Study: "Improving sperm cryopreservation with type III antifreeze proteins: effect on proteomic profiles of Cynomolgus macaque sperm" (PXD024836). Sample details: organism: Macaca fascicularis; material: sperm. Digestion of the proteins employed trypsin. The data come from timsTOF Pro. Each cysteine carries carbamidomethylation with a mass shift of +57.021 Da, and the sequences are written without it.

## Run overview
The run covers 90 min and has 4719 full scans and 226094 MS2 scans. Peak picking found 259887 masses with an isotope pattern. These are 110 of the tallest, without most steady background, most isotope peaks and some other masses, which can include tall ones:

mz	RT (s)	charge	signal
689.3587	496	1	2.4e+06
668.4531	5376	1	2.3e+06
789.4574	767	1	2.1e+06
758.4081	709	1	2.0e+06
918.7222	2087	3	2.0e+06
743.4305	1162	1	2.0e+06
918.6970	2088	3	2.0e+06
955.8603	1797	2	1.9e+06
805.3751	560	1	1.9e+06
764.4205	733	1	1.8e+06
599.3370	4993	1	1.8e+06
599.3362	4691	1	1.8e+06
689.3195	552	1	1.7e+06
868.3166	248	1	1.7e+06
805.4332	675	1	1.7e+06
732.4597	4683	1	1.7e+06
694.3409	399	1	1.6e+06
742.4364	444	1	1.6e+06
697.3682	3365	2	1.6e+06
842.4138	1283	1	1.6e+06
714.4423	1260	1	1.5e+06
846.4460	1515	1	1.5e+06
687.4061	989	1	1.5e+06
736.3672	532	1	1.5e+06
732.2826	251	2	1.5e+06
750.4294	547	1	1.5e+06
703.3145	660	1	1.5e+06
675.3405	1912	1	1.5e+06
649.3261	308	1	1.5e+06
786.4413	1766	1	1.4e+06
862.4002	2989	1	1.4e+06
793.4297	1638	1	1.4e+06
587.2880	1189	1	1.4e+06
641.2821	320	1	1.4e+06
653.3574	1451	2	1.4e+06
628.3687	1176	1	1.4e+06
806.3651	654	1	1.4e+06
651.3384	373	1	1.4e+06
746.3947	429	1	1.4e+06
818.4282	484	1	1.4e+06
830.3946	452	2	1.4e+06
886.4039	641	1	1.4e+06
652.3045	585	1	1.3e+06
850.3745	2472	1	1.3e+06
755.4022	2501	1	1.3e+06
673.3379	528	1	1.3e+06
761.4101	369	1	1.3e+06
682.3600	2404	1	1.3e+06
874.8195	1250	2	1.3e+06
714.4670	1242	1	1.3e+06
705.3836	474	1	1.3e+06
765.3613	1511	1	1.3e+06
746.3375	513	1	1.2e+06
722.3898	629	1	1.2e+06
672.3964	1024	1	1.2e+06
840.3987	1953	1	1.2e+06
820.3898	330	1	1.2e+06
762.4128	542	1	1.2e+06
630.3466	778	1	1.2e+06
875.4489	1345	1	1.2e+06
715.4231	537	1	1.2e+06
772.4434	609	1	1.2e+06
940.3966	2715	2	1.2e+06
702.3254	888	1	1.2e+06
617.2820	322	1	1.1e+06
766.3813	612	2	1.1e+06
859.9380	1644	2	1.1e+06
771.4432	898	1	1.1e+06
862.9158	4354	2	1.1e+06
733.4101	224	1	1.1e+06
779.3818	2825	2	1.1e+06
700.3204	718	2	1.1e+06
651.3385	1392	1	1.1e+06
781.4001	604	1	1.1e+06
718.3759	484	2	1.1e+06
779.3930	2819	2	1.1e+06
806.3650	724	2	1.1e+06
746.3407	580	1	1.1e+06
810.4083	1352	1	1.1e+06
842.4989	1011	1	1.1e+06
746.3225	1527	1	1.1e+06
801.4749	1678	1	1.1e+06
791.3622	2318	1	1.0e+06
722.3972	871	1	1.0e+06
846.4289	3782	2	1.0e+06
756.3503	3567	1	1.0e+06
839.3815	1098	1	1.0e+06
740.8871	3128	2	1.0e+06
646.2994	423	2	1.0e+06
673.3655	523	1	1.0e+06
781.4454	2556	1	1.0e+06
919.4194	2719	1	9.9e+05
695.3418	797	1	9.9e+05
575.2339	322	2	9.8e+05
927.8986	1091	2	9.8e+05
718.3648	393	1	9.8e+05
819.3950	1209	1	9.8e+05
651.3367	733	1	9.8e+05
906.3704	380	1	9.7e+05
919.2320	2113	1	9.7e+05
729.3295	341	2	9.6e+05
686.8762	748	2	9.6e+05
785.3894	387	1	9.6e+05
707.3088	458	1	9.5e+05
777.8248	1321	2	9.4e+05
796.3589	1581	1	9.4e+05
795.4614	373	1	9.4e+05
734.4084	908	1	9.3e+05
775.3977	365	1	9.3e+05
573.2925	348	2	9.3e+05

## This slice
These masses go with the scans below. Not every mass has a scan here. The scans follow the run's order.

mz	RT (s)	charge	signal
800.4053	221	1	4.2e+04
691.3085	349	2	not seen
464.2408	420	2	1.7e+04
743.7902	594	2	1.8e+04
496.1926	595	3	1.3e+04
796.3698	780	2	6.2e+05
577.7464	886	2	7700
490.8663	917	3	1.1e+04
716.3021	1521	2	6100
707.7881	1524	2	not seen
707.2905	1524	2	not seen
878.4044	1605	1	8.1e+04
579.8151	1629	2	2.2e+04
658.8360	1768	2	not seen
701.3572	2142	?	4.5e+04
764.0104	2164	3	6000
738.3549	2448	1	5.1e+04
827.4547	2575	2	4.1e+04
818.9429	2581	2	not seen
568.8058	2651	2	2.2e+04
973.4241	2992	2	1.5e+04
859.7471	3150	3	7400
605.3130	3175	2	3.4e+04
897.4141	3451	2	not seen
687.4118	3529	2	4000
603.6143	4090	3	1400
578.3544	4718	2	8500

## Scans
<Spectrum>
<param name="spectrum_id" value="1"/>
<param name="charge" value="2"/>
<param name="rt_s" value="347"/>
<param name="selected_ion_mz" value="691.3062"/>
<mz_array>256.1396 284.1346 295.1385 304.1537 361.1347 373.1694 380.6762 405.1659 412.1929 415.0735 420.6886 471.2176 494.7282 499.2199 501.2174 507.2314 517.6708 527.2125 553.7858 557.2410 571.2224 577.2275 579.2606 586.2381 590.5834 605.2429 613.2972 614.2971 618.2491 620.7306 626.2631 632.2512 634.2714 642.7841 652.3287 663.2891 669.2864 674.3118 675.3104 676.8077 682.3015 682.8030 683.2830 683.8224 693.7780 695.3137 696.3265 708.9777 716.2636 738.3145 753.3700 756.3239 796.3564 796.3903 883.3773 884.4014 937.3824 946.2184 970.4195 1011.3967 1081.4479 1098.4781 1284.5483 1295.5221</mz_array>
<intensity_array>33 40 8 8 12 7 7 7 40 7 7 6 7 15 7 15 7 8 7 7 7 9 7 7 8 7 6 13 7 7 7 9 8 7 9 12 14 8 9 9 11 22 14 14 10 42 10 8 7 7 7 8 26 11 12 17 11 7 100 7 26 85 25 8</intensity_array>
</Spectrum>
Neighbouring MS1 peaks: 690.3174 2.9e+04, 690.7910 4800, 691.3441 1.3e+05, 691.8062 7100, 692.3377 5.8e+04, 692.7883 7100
Best candidate: PWQSSTSTGESSK (confident, 99%)
Fragment annotation: 256.1396 a2 | 284.1346 b2 | 304.1537 y3-NH3 | 412.1929 b3 | 499.2199 b4 | 507.2314 y5 | 634.2714 y12-NH3 2+ | 642.7841 y12 2+ | 669.2864 b6-H2O | 682.3015 prec-H2O 2+ | 682.8030 prec-NH3 2+ | 695.3137 y7 | 756.3239 b7-H2O | 796.3564 y8 | 883.3773 y9 | 970.4195 y10 | 1081.4479 y11-NH3 | 1098.4781 y11 | 1284.5483 y12

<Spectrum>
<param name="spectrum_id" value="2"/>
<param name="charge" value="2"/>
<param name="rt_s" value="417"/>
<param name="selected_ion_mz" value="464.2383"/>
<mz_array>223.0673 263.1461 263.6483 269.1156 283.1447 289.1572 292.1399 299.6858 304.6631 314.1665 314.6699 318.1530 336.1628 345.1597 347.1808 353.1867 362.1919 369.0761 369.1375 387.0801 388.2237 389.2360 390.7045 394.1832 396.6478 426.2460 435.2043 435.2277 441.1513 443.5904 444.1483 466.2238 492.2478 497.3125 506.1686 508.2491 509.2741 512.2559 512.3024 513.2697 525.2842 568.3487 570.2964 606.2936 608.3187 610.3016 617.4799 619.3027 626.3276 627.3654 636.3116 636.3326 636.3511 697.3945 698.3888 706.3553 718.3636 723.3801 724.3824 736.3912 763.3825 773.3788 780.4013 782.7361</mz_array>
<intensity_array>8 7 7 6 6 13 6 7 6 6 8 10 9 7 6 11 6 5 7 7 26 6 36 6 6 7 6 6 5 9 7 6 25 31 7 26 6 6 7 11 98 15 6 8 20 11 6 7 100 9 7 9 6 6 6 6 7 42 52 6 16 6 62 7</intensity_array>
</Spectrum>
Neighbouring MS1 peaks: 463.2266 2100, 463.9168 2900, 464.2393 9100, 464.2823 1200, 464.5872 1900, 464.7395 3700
Best candidate: FGPTHVNR (confident, 99%)
Fragment annotation: 263.1461 y4 2+ | 289.1572 y2 | 304.6631 y5-H2O 2+ | 318.1530 internal PTH-H2O | 336.1628 internal PTH | 353.1867 y6-H2O 2+ | 362.1919 y6 2+ | 388.2237 y3 | 390.7045 y7 2+ | 435.2277 internal PTHV | 508.2491 y4-NH3 | 525.2842 y4 | 608.3187 y5-H2O | 626.3276 y5 | 706.3553 y6-NH3 | 723.3801 y6 | 763.3825 y7-NH3 | 780.4013 y7

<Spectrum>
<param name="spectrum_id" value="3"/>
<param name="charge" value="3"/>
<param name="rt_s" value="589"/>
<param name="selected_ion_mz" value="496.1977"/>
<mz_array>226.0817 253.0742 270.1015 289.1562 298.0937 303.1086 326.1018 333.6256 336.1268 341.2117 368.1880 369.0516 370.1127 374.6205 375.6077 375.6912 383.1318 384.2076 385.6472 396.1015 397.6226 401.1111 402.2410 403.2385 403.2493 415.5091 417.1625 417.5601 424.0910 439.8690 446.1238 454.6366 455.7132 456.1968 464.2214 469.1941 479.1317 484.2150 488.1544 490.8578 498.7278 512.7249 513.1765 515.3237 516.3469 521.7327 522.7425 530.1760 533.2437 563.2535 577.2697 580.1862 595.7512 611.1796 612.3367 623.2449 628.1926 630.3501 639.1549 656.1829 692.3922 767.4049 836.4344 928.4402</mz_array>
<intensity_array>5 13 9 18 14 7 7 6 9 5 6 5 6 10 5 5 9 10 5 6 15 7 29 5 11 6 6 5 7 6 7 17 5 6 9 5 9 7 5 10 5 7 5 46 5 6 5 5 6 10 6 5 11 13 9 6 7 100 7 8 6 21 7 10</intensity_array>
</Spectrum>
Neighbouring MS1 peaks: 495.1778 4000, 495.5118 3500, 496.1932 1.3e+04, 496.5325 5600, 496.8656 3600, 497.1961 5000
Best candidate: CHM[+15.9949]DCHDLLNR (confident, 99%)
Fragment annotation: 270.1015 a2 | 289.1562 y2 | 298.0937 b2 | 341.2117 internal LLN | 375.6912 y6-NH3 2+ | 384.2076 y6 2+ | 402.2410 y3 | 455.7132 y7-NH3 2+ | 464.2214 y7 2+ | 512.7249 y8-H2O 2+ | 515.3237 y4 | 521.7327 y8 2+ | 612.3367 y5-H2O | 630.3501 y5 | 656.1829 b5-CH4SO | 767.4049 y6

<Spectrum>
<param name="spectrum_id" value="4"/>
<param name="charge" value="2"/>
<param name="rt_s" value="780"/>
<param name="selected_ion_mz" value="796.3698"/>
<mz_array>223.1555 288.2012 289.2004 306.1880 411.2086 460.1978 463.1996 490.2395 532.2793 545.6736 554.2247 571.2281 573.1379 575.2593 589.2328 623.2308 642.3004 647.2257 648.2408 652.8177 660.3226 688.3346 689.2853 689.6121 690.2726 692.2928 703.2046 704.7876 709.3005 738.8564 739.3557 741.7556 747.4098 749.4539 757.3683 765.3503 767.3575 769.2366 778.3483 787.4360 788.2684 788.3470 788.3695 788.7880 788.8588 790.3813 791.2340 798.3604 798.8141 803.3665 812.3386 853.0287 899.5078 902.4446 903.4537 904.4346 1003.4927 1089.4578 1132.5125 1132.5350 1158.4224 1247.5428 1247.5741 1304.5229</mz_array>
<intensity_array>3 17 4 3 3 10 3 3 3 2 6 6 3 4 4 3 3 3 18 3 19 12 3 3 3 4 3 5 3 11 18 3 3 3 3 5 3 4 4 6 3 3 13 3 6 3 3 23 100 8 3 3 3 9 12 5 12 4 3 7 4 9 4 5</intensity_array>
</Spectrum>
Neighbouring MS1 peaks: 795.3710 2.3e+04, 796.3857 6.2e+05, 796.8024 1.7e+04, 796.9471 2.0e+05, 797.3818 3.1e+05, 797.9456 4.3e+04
Best candidate: DTKDETLEEQDIR (confident, 99%)
Fragment annotation: 288.2012 y2 | 460.1978 b4 | 571.2281 b5-H2O | 589.2328 b5 | 660.3226 y5 | 688.3346 y11 2+ | 738.8564 y12 2+ | 739.3557 y12 2+ 13C | 803.3665 b7 | 902.4446 y7 | 1003.4927 y8 | 1132.5350 y9 | 1247.5741 y10 | 1304.5229 b11

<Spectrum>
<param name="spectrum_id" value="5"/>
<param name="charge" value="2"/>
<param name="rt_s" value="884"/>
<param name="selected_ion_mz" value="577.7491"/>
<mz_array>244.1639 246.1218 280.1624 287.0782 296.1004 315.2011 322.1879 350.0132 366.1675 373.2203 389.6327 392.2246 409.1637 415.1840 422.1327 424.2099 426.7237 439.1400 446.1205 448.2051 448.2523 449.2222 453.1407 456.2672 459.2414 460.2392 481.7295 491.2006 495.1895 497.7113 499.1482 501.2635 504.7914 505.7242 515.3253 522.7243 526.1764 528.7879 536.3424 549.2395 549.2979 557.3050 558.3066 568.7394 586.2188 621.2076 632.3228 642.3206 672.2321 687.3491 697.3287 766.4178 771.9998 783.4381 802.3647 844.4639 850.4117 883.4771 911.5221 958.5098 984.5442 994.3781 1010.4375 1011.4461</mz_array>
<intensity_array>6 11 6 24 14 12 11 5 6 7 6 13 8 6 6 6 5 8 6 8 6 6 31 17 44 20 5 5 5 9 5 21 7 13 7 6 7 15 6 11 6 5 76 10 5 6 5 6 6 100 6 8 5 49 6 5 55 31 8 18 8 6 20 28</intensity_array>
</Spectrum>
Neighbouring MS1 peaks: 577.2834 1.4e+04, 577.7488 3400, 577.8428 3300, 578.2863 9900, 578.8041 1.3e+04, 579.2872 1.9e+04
Best candidate: GSCYEVHFR (confident, 99%)
Fragment annotation: 287.0782 b3-H2O | 322.1879 y2 | 453.1407 internal CYE | 459.2414 y3 | 505.7242 y7 2+ | 549.2395 y8 2+ | 558.3066 y4 | 568.7394 prec-H2O 2+ | 687.3491 y5 | 850.4117 y6 | 1010.4375 y7

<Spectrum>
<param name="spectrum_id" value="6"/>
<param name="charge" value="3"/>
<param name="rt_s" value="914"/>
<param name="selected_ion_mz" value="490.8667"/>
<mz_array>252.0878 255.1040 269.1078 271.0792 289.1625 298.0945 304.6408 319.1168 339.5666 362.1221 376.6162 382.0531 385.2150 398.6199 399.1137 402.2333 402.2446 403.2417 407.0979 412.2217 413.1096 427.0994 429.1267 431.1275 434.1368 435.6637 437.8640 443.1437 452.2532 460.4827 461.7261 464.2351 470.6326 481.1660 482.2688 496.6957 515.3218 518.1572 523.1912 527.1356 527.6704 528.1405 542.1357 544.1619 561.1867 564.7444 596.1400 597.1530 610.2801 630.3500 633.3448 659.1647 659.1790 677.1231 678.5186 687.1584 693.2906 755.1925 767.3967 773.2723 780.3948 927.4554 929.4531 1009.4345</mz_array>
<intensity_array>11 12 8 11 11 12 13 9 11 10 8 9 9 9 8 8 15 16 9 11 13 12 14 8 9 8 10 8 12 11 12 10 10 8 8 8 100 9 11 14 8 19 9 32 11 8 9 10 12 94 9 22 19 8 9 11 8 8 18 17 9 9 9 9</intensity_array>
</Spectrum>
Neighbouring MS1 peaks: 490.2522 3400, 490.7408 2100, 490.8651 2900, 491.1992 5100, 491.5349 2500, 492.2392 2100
Compared with scan 3, this peptide measures about 15.99 Da lighter. The peaks in common include scan 3's b2, y2, y3, y4 and y5.
Best candidate: CHMDCHDLLNR (confident, 99%)
Fragment annotation: 289.1625 y2 | 298.0945 b2 | 385.2150 y3-NH3 | 402.2446 y3 | 464.2351 y7 2+ | 515.3218 y4 | 544.1619 b4 | 630.3500 y5 | 927.4554 y7

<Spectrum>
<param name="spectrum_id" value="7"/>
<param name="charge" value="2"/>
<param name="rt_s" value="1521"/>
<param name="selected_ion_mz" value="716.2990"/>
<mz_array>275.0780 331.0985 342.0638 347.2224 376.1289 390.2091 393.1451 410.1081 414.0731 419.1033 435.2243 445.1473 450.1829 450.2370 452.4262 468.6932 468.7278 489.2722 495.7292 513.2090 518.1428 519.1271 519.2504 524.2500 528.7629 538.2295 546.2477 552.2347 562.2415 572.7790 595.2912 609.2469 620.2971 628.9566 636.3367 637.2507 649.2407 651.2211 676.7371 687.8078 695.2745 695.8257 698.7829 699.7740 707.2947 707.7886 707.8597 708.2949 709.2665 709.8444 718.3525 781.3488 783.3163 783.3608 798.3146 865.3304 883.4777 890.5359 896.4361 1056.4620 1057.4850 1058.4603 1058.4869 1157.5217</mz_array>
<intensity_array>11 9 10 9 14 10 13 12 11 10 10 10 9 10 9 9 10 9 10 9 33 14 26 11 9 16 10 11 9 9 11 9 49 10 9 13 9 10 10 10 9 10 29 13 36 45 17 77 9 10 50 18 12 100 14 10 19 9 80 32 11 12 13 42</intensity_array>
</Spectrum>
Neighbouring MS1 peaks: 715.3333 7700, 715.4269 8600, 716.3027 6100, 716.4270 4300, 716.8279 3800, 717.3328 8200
Best candidate: CNTCIYTEGWK (confident, 99%)
Fragment annotation: 275.0780 b2 | 376.1289 b3 | 390.2091 y3 | 518.1428 b4-H2O | 519.1271 b4-NH3 | 519.2504 y4 | 538.2295 internal TCIY | 620.2971 y5 | 649.2407 b5 | 707.2947 prec-H2O 2+ | 707.7886 prec-NH3 2+ | 708.2949 prec-NH3 2+ 13C | 783.3608 y6 | 896.4361 y7 | 1056.4620 y8 | 1157.5217 y9

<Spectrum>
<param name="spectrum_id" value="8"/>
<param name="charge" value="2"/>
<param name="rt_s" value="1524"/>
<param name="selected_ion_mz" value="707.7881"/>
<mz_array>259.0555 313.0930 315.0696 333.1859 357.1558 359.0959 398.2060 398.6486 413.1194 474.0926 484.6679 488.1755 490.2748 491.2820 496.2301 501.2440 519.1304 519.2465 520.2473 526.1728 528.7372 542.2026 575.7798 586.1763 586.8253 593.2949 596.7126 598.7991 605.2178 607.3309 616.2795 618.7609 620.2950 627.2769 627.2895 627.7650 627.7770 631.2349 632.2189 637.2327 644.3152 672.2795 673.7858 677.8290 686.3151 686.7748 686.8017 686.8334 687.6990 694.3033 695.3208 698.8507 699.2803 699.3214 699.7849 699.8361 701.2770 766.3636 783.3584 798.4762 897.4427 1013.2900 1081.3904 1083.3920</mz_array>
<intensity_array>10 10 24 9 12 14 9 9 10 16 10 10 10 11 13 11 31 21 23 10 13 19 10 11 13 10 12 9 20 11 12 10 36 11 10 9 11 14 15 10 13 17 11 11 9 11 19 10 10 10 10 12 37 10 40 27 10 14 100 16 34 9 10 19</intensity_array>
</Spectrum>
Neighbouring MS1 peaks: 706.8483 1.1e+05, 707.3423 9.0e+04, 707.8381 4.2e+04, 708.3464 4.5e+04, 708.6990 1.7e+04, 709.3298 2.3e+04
Compared with scan 7, this peptide measures about 17.02 Da lighter. Shared peaks include that scan's y4, y5 and y6. Shifted by that mass: that scan's b5 to 632.2189.
Best candidate: CN[-17.0265]TCIYTEGWK (likely, 70%)
Fragment annotation: 333.1859 y2 | 359.0959 b3 | 501.2440 y4-H2O | 519.1304 b4 | 519.2465 y4 | 528.7372 y8 2+ | 618.7609 y10-H2O 2+ | 620.2950 y5 | 627.7770 y10 2+ | 632.2189 b5 | 699.2803 prec-NH3 2+ | 699.7849 prec-NH3 2+ 13C | 783.3584 y6

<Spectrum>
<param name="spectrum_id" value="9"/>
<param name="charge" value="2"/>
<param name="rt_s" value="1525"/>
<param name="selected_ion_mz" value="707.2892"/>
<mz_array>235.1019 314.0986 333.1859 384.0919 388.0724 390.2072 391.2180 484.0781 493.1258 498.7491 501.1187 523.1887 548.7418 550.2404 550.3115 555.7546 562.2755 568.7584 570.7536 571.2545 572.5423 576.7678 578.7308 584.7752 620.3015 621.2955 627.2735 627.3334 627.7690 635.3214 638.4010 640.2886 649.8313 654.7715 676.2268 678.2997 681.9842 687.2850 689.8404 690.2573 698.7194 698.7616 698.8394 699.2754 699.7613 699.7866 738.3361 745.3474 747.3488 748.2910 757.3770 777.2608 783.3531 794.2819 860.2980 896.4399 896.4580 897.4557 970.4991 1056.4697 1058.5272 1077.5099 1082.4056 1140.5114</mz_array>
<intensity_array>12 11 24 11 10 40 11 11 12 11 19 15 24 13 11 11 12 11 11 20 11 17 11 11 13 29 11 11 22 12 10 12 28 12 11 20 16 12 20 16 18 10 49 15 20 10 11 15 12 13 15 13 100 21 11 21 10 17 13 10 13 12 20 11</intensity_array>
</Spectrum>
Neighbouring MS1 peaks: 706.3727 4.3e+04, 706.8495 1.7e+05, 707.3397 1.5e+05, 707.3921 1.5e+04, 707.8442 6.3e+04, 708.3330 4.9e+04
Compared with scan 7, the neutral mass is about 18.02 Da lighter. The peaks in common include that scan's y3, y6, y7 and y8.
Best candidate: CNT[-18.0106]CIYTEGWK (probable, 90%)
Fragment annotation: 333.1859 y2 | 390.2072 y3 | 501.1187 b4-NH3 | 627.2735 y10 2+ | 777.2608 b6-NH3 | 783.3531 y6 | 794.2819 b6 | 896.4399 y7 | 1056.4697 y8

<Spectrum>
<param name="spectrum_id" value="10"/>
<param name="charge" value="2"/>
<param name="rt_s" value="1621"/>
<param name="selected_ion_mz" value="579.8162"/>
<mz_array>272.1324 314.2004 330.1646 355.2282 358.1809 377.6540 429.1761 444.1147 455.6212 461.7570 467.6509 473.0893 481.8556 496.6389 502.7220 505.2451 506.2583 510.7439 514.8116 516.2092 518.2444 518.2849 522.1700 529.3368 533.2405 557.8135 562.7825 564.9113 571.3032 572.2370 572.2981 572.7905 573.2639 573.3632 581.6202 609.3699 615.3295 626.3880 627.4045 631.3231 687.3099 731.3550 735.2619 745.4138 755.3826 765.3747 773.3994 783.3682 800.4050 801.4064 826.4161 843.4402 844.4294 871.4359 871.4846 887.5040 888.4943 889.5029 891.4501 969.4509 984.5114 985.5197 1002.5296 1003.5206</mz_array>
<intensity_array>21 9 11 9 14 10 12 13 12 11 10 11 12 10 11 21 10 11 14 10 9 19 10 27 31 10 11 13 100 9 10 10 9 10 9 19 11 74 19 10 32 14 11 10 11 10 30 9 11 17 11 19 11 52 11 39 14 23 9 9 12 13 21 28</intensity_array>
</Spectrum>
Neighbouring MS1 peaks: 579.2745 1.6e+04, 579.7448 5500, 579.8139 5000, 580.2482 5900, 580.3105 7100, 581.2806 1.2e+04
Best candidate: RDNFPGLALR (confident, 99%)
Fragment annotation: 272.1324 b2 | 355.2282 internal GLAL | 358.1809 a3 | 505.2451 a4 | 516.2092 b4-NH3 | 529.3368 y5 | 533.2405 b4 | 571.3032 prec-NH3 2+ | 609.3699 y6-NH3 | 626.3880 y6 | 687.3099 b6 | 783.3682 b7-NH3 | 800.4050 b7 | 843.4402 a8 | 871.4359 b8 | 887.5040 y8 | 984.5114 b9 | 985.5197 y9-NH3 | 1002.5296 y9

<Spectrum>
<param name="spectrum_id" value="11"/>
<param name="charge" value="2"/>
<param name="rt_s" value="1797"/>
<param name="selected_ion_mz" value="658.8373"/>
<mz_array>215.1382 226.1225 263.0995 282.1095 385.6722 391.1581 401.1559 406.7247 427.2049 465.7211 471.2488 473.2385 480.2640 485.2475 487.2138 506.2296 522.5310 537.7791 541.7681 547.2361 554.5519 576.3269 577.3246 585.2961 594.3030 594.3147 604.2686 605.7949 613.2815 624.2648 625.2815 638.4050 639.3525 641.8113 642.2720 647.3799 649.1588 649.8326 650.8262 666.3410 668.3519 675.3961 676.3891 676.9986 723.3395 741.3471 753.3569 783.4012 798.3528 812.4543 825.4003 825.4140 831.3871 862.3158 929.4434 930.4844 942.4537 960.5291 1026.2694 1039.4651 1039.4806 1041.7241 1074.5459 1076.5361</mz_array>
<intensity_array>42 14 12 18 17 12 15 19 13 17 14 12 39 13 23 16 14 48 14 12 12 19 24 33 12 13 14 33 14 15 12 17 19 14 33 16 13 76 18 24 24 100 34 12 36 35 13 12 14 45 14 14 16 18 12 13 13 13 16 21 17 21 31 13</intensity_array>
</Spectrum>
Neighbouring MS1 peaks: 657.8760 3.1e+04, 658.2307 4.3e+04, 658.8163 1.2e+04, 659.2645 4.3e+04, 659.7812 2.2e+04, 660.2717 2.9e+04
Best candidate: EIDFHVTQSLK (confident, 99%)
Fragment annotation: 215.1382 a2 | 480.2640 y8 2+ | 485.2475 internal FHVT | 487.2138 b4-H2O | 537.7791 y9 2+ | 576.3269 y5 | 594.3147 y10 2+ | 624.2648 b5-H2O | 649.8326 prec-H2O 2+ | 675.3961 y6 | 723.3395 b6-H2O | 741.3471 b6 | 812.4543 y7 | 1039.4806 b9-H2O | 1074.5459 y9

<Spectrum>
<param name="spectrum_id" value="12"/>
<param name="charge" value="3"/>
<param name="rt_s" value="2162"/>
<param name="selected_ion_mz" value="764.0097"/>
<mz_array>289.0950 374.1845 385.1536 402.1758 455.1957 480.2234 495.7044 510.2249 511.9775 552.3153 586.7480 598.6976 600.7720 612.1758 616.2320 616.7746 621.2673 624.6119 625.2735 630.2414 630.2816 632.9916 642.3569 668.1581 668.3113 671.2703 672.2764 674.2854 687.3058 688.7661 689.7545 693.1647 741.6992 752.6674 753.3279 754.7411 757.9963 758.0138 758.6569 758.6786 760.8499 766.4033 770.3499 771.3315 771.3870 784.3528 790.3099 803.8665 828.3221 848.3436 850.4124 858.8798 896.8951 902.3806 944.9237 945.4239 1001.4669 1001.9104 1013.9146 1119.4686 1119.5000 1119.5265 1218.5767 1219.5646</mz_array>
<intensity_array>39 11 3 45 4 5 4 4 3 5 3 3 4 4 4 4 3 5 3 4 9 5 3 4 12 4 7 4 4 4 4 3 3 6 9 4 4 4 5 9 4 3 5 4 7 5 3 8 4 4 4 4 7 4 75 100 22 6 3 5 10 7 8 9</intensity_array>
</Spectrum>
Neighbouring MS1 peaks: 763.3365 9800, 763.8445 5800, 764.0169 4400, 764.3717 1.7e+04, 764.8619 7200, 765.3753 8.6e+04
Best candidate: CQLPGESHYVSFDGSNHSIR (likely, 75%)
Fragment annotation: 289.0950 b2 | 374.1845 a3 | 385.1536 b3-NH3 | 402.1758 b3 | 455.1957 b8 2+ | 621.2673 b11-NH3 2+ | 630.2816 y17 3+ | 671.2703 internal PGESHY | 758.0138 prec-H2O 3+ | 858.8798 y15-H2O 2+ | 944.9237 y17 2+ | 945.4239 y17 2+ 13C | 1001.4669 y18 2+ | 1001.9104 b18 2+ | 1119.5265 y10 | 1218.5767 y11

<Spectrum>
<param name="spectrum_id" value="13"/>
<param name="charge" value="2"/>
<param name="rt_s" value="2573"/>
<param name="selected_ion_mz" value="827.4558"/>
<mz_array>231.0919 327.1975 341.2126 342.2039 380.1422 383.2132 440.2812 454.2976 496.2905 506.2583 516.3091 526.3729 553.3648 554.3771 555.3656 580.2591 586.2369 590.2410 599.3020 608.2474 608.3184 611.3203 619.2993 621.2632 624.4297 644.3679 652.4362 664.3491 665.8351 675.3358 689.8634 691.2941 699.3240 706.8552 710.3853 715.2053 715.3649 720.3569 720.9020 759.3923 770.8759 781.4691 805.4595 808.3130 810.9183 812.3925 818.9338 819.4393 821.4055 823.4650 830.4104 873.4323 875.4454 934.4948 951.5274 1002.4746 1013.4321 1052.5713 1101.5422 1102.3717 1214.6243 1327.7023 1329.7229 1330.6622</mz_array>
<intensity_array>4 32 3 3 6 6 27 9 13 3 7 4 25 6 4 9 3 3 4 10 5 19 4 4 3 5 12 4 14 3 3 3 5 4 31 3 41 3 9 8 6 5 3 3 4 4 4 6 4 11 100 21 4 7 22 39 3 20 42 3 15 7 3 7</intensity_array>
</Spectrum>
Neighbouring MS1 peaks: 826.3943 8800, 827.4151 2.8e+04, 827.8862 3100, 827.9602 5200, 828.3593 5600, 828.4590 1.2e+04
Best candidate: VNILLVENDQQLQK (confident, 99%)
Fragment annotation: 327.1975 b3 | 341.2126 internal NIL | 440.2812 b4 | 454.2976 internal NILL | 516.3091 y4 | 553.3648 b5 | 599.3020 y10-NH3 2+ | 644.3679 y5 | 652.4362 b6 | 720.9020 y12 2+ | 759.3923 y6 | 781.4691 b7 | 818.9338 prec-NH3 2+ | 819.4393 prec-NH3 2+ 13C | 873.4323 y7 | 1002.4746 y8 | 1101.5422 y9 | 1214.6243 y10 | 1327.7023 y11

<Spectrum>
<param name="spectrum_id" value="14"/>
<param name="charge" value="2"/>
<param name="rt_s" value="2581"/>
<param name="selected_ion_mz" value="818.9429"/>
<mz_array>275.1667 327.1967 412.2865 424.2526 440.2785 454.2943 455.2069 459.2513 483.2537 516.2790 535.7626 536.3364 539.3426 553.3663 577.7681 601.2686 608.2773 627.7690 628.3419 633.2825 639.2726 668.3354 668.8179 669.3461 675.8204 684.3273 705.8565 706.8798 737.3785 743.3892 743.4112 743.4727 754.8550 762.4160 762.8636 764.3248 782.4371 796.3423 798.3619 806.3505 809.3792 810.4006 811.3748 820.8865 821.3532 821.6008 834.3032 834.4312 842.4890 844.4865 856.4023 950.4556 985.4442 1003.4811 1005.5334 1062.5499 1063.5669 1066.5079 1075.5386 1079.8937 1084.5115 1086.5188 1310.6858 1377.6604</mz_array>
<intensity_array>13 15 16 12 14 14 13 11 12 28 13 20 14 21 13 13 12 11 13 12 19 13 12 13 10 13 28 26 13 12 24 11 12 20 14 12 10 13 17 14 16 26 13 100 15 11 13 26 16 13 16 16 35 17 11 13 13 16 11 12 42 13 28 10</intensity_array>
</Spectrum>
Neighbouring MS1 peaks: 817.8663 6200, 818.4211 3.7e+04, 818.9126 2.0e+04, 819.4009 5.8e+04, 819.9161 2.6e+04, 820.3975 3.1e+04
Best candidate: VNILLVEN[-17.0265]DQQLQK (unlikely, 15%); or VNILLVENDQ[-17.0265]QLQK (unlikely, 10%); or VNILLVENDQQ[-17.0265]LQK (unlikely, 10%)
The doubt is over which residue is modified.
Fragment annotation under the best match: 275.1667 y2 | 327.1967 b3 | 412.2865 a4 | 440.2785 b4 | 454.2943 internal NILL | 536.3364 b5-NH3 | 553.3663 b5 | 856.4023 y7 | 985.4442 y8 | 1066.5079 y9-H2O | 1084.5115 y9 | 1310.6858 y11

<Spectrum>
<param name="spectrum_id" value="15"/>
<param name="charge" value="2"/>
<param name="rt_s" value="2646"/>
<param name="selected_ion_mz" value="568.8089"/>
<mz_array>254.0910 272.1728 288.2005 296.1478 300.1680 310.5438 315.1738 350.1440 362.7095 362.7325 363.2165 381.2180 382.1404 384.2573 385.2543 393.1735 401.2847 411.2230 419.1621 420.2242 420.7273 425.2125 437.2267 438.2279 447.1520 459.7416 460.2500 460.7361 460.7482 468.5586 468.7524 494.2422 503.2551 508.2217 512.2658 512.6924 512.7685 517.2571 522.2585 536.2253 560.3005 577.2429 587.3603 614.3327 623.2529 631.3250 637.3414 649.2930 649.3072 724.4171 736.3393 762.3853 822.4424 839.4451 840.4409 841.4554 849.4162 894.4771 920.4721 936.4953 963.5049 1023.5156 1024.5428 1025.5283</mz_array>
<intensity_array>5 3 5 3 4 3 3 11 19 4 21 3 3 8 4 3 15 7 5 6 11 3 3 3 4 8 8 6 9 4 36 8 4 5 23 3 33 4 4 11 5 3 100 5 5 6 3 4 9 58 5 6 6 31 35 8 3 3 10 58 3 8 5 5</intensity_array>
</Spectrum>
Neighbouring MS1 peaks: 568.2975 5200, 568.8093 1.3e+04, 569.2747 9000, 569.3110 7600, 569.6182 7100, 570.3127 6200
Best candidate: LSPDHWILR (confident, 99%)
Fragment annotation: 272.1728 internal WI-CO | 288.2005 y2 | 300.1680 internal WI | 350.1440 internal PDH | 362.7095 y5 2+ | 384.2573 y3-NH3 | 401.2847 y3 | 411.2230 y6-H2O 2+ | 420.2242 y6 2+ | 425.2125 b7 2+ | 437.2267 internal HWI | 459.7416 y7-H2O 2+ | 468.7524 y7 2+ | 503.2551 y8-H2O 2+ | 512.2658 y8 2+ | 560.3005 prec-NH3 2+ | 587.3603 y4 | 649.3072 internal PDHWI | 724.4171 y5 | 736.3393 b6 | 762.3853 internal PDHWIL | 839.4451 y6 | 849.4162 b7 | 936.4953 y7 | 1023.5156 y8

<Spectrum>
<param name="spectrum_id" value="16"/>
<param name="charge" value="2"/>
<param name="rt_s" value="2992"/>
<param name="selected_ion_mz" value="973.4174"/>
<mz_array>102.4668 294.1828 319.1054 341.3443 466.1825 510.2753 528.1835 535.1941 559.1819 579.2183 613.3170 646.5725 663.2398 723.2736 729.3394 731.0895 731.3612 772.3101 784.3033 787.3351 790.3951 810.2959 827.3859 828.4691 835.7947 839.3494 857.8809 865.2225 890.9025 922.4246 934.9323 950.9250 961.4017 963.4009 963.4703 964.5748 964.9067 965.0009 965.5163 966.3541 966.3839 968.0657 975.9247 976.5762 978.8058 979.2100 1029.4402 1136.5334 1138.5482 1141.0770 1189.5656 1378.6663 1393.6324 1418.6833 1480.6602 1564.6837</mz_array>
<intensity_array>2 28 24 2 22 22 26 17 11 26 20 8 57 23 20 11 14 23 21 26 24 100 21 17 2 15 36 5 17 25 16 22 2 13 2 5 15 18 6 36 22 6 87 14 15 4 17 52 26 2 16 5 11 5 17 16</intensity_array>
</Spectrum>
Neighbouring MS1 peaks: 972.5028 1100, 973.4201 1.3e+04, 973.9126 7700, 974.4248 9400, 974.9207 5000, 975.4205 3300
Best candidate: CAFSSQEPYFGYSGAFK (probable, 90%)
Fragment annotation: 294.1828 y2 | 466.1825 b4 | 535.1941 b5-H2O | 663.2398 b6-H2O | 729.3394 y7 | 810.2959 b7 | 857.8809 y15 2+ | 964.9067 prec-NH3 2+ | 1136.5334 y10 | 1393.6324 y12 | 1480.6602 y13

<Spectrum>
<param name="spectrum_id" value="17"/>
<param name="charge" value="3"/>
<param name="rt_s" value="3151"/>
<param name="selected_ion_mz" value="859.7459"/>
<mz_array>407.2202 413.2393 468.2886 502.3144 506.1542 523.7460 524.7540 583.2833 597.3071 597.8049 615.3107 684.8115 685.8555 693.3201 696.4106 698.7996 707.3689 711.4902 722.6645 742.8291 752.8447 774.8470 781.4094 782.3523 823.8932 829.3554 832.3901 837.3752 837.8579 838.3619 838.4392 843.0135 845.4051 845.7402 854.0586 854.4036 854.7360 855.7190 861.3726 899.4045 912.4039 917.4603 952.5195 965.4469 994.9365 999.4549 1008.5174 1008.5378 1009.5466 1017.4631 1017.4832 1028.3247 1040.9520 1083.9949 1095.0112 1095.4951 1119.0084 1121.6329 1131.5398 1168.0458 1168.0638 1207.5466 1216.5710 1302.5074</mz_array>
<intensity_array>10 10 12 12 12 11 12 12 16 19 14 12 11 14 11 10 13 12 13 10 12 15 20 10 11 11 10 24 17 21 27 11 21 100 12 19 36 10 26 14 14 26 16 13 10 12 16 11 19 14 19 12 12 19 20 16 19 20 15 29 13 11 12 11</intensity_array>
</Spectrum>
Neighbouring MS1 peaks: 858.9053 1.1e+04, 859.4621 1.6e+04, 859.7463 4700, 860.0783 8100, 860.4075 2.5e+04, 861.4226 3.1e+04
Best candidate: AK[+43.0058]VAMSHFEPNEYIHYDLLEK (unlikely, 25%)
Fragment annotation: 502.3144 y4 | 597.3071 y9 2+ | 597.8049 y9 2+ 13C | 854.0586 prec-NH3 3+ | 899.4045 b15 2+ | 917.4603 y7 | 965.4469 y15-NH3 2+ | 1017.4832 y16 2+ | 1095.0112 b18 2+ | 1168.0638 y19 2+ | 1207.5466 b20-NH3 2+

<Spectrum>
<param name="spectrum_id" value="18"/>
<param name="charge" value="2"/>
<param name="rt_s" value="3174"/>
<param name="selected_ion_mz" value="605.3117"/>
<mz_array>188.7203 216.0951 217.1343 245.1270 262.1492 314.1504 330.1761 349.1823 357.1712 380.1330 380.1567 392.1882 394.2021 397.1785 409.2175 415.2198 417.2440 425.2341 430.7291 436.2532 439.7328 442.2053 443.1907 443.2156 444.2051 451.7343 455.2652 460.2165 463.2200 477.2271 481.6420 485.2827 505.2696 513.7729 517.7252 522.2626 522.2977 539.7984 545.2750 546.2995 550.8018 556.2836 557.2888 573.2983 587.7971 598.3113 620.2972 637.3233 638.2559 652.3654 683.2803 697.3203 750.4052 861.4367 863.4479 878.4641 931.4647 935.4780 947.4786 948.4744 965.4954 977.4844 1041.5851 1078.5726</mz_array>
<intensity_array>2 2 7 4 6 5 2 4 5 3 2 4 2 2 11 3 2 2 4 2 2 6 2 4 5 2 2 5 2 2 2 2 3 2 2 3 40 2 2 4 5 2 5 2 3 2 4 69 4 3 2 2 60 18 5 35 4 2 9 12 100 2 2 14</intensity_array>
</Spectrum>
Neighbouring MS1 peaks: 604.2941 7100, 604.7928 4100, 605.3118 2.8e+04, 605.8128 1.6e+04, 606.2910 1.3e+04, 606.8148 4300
Best candidate: MLSQLDLFSR (confident, 99%)
Fragment annotation: 216.0951 internal SQ | 217.1343 a2 | 245.1270 b2 | 262.1492 y2 | 314.1504 b3-H2O | 357.1712 internal QLD | 392.1882 y3-NH3 | 409.2175 y3 | 430.7291 y7-H2O 2+ | 439.7328 y7 2+ | 442.2053 b4-H2O | 443.1907 b4-NH3 | 444.2051 internal SQLD | 460.2165 b4 | 505.2696 y4-NH3 | 522.2977 y4 | 539.7984 y9 2+ | 573.2983 b5 | 620.2972 y5-NH3 | 637.3233 y5 | 750.4052 y6 | 861.4367 y7-NH3 | 878.4641 y7 | 947.4786 y8-H2O | 948.4744 b8 | 965.4954 y8 | 1078.5726 y9

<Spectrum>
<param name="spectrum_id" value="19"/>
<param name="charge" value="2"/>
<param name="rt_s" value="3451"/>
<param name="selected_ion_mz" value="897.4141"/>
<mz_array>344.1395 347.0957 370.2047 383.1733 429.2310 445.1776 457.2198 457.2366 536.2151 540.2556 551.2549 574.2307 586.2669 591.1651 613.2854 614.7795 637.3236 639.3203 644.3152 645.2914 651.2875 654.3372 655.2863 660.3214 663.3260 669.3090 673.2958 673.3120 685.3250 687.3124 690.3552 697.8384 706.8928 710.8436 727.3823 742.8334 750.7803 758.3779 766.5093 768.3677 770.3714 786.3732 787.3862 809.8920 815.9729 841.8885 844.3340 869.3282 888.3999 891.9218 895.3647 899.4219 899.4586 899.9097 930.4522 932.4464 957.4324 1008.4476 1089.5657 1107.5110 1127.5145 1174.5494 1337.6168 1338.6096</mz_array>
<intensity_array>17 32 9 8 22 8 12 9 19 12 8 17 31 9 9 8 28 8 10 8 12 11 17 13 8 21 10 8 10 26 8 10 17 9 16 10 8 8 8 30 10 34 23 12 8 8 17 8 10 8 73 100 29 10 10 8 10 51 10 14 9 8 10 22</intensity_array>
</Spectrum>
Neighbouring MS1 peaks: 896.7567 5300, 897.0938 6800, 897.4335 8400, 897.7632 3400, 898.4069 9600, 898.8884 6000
Best candidate: IDDIETVIN[+0.9840]MLCNSR (likely, 75%); or IDDIETVINMLCN[+0.9840]SR (unlikely, 10%)
The doubt is over which residue is modified.
Fragment annotation under the best match: 344.1395 b3 | 429.2310 a4 | 457.2198 b4 | 536.2151 y4 | 586.2669 b5 | 669.3090 y11 2+ | 687.3124 b6 | 768.3677 b7-H2O | 786.3732 b7 | 888.3999 prec-H2O 2+ | 895.3647 y7 | 899.4586 b8 | 1008.4476 y8 | 1107.5110 y9 | 1127.5145 b10-H2O | 1337.6168 y11

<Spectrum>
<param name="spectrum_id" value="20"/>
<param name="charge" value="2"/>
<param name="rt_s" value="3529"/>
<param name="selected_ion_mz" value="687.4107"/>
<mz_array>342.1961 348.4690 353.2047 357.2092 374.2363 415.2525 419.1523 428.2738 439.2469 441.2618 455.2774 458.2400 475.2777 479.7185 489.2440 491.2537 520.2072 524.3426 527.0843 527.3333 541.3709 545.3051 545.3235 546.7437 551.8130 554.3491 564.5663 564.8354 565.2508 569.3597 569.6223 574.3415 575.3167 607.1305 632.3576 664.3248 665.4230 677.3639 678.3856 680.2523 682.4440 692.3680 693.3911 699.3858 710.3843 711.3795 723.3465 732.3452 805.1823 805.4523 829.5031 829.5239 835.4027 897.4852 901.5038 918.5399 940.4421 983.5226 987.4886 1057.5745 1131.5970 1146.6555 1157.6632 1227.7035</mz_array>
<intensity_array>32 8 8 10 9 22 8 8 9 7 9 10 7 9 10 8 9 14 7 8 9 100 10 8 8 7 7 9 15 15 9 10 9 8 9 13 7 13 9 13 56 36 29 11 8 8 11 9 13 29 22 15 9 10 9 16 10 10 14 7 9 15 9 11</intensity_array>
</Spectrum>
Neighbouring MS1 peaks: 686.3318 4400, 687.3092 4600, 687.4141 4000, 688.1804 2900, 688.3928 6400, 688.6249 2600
Best candidate: KVDILLFPMVAK (confident, 99%)
Fragment annotation: 342.1961 internal DIL | 415.2525 b7 2+ | 439.2469 b4-NH3 | 455.2774 b8-NH3 2+ | 489.2440 internal LFPM | 545.3051 y5 | 569.3597 b5 | 665.4230 b6-NH3 | 682.4440 b6 | 692.3680 y6 | 805.4523 y7 | 829.5031 b7 | 901.5038 y8-NH3 | 918.5399 y8 | 1146.6555 y10 | 1227.7035 b11

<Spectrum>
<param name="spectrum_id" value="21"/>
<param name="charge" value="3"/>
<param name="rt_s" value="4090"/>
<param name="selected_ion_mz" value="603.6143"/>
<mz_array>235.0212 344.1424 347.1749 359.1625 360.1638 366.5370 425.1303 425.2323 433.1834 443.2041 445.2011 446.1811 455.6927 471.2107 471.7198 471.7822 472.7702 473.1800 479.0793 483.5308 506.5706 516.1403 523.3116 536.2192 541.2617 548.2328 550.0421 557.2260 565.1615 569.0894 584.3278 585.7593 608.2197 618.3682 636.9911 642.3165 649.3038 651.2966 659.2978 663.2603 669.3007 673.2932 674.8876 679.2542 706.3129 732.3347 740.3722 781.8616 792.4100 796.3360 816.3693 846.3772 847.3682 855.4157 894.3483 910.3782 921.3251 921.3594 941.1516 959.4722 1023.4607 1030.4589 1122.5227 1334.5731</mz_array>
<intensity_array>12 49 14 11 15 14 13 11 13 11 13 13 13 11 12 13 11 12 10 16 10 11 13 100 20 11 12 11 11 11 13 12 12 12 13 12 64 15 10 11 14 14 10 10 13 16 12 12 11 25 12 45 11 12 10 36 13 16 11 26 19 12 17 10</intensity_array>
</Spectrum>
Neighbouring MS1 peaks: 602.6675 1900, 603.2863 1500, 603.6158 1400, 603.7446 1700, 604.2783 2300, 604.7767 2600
Best candidate: IDDIETVINM[+15.9949]LCNSR (confident, 99%)
Fragment annotation: 344.1424 b3 | 359.1625 y3-NH3 | 455.6927 y7 2+ | 473.1800 internal DDIE | 536.2192 y4 | 649.3038 y5 | 669.3007 b6-H2O | 732.3347 y6-CH4SO | 781.8616 y13-H2O 2+ | 796.3360 y6 | 846.3772 y7-CH4SO | 910.3782 y7 | 1023.4607 y8 | 1122.5227 y9

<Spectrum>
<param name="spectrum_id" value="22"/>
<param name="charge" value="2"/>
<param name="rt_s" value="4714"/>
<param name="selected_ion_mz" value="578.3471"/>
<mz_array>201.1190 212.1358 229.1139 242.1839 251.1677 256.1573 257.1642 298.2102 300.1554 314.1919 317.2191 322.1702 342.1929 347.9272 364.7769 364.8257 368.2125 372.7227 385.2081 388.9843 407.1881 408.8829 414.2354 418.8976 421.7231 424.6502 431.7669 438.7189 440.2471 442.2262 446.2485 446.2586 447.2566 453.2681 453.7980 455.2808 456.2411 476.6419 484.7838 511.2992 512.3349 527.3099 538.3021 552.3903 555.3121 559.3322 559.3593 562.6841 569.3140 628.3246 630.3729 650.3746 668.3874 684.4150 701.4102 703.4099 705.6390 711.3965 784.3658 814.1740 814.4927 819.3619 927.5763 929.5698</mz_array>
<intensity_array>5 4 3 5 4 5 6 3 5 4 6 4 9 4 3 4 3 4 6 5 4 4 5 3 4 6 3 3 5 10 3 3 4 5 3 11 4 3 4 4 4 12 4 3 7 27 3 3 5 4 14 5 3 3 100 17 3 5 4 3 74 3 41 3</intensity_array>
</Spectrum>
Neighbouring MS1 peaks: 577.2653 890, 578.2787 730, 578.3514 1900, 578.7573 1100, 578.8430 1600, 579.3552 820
Best candidate: DLLLAALEGLK (confident, 99%)
Fragment annotation: 201.1190 a2 | 229.1139 b2 | 242.1839 y2-H2O | 298.2102 internal LLA | 446.2586 y4 | 455.2808 b4 | 559.3322 y5 | 630.3729 y6 | 701.4102 y7 | 814.4927 y8 | 927.5763 y9

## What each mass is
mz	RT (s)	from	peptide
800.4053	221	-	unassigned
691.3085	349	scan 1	PWQSSTSTGESSK
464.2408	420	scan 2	FGPTHVNR
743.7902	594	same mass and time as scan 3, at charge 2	CHM[+15.9949]DCHDLLNR
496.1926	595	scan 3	CHM[+15.9949]DCHDLLNR
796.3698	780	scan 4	DTKDETLEEQDIR
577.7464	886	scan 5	GSCYEVHFR
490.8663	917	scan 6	CHMDCHDLLNR
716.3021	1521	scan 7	CNTCIYTEGWK
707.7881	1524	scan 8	CN[-17.0265]TCIYTEGWK (uncertain)
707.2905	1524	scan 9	CNT[-18.0106]CIYTEGWK
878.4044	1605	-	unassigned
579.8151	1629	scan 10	RDNFPGLALR
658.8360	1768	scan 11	EIDFHVTQSLK
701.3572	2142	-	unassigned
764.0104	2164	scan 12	CQLPGESHYVSFDGSNHSIR (uncertain)
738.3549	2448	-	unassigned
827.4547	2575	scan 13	VNILLVENDQQLQK
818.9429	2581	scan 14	VNILLVEN[-17.0265]DQQLQK (only a guess)
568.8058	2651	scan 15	LSPDHWILR
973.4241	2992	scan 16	CAFSSQEPYFGYSGAFK
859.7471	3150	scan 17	AK[+43.0058]VAMSHFEPNEYIHYDLLEK (only a guess)
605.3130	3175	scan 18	MLSQLDLFSR
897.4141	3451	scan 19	IDDIETVIN[+0.9840]MLCNSR (site uncertain)
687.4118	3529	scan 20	KVDILLFPMVAK
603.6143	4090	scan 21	IDDIETVINM[+15.9949]LCNSR
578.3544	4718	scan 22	DLLLAALEGLK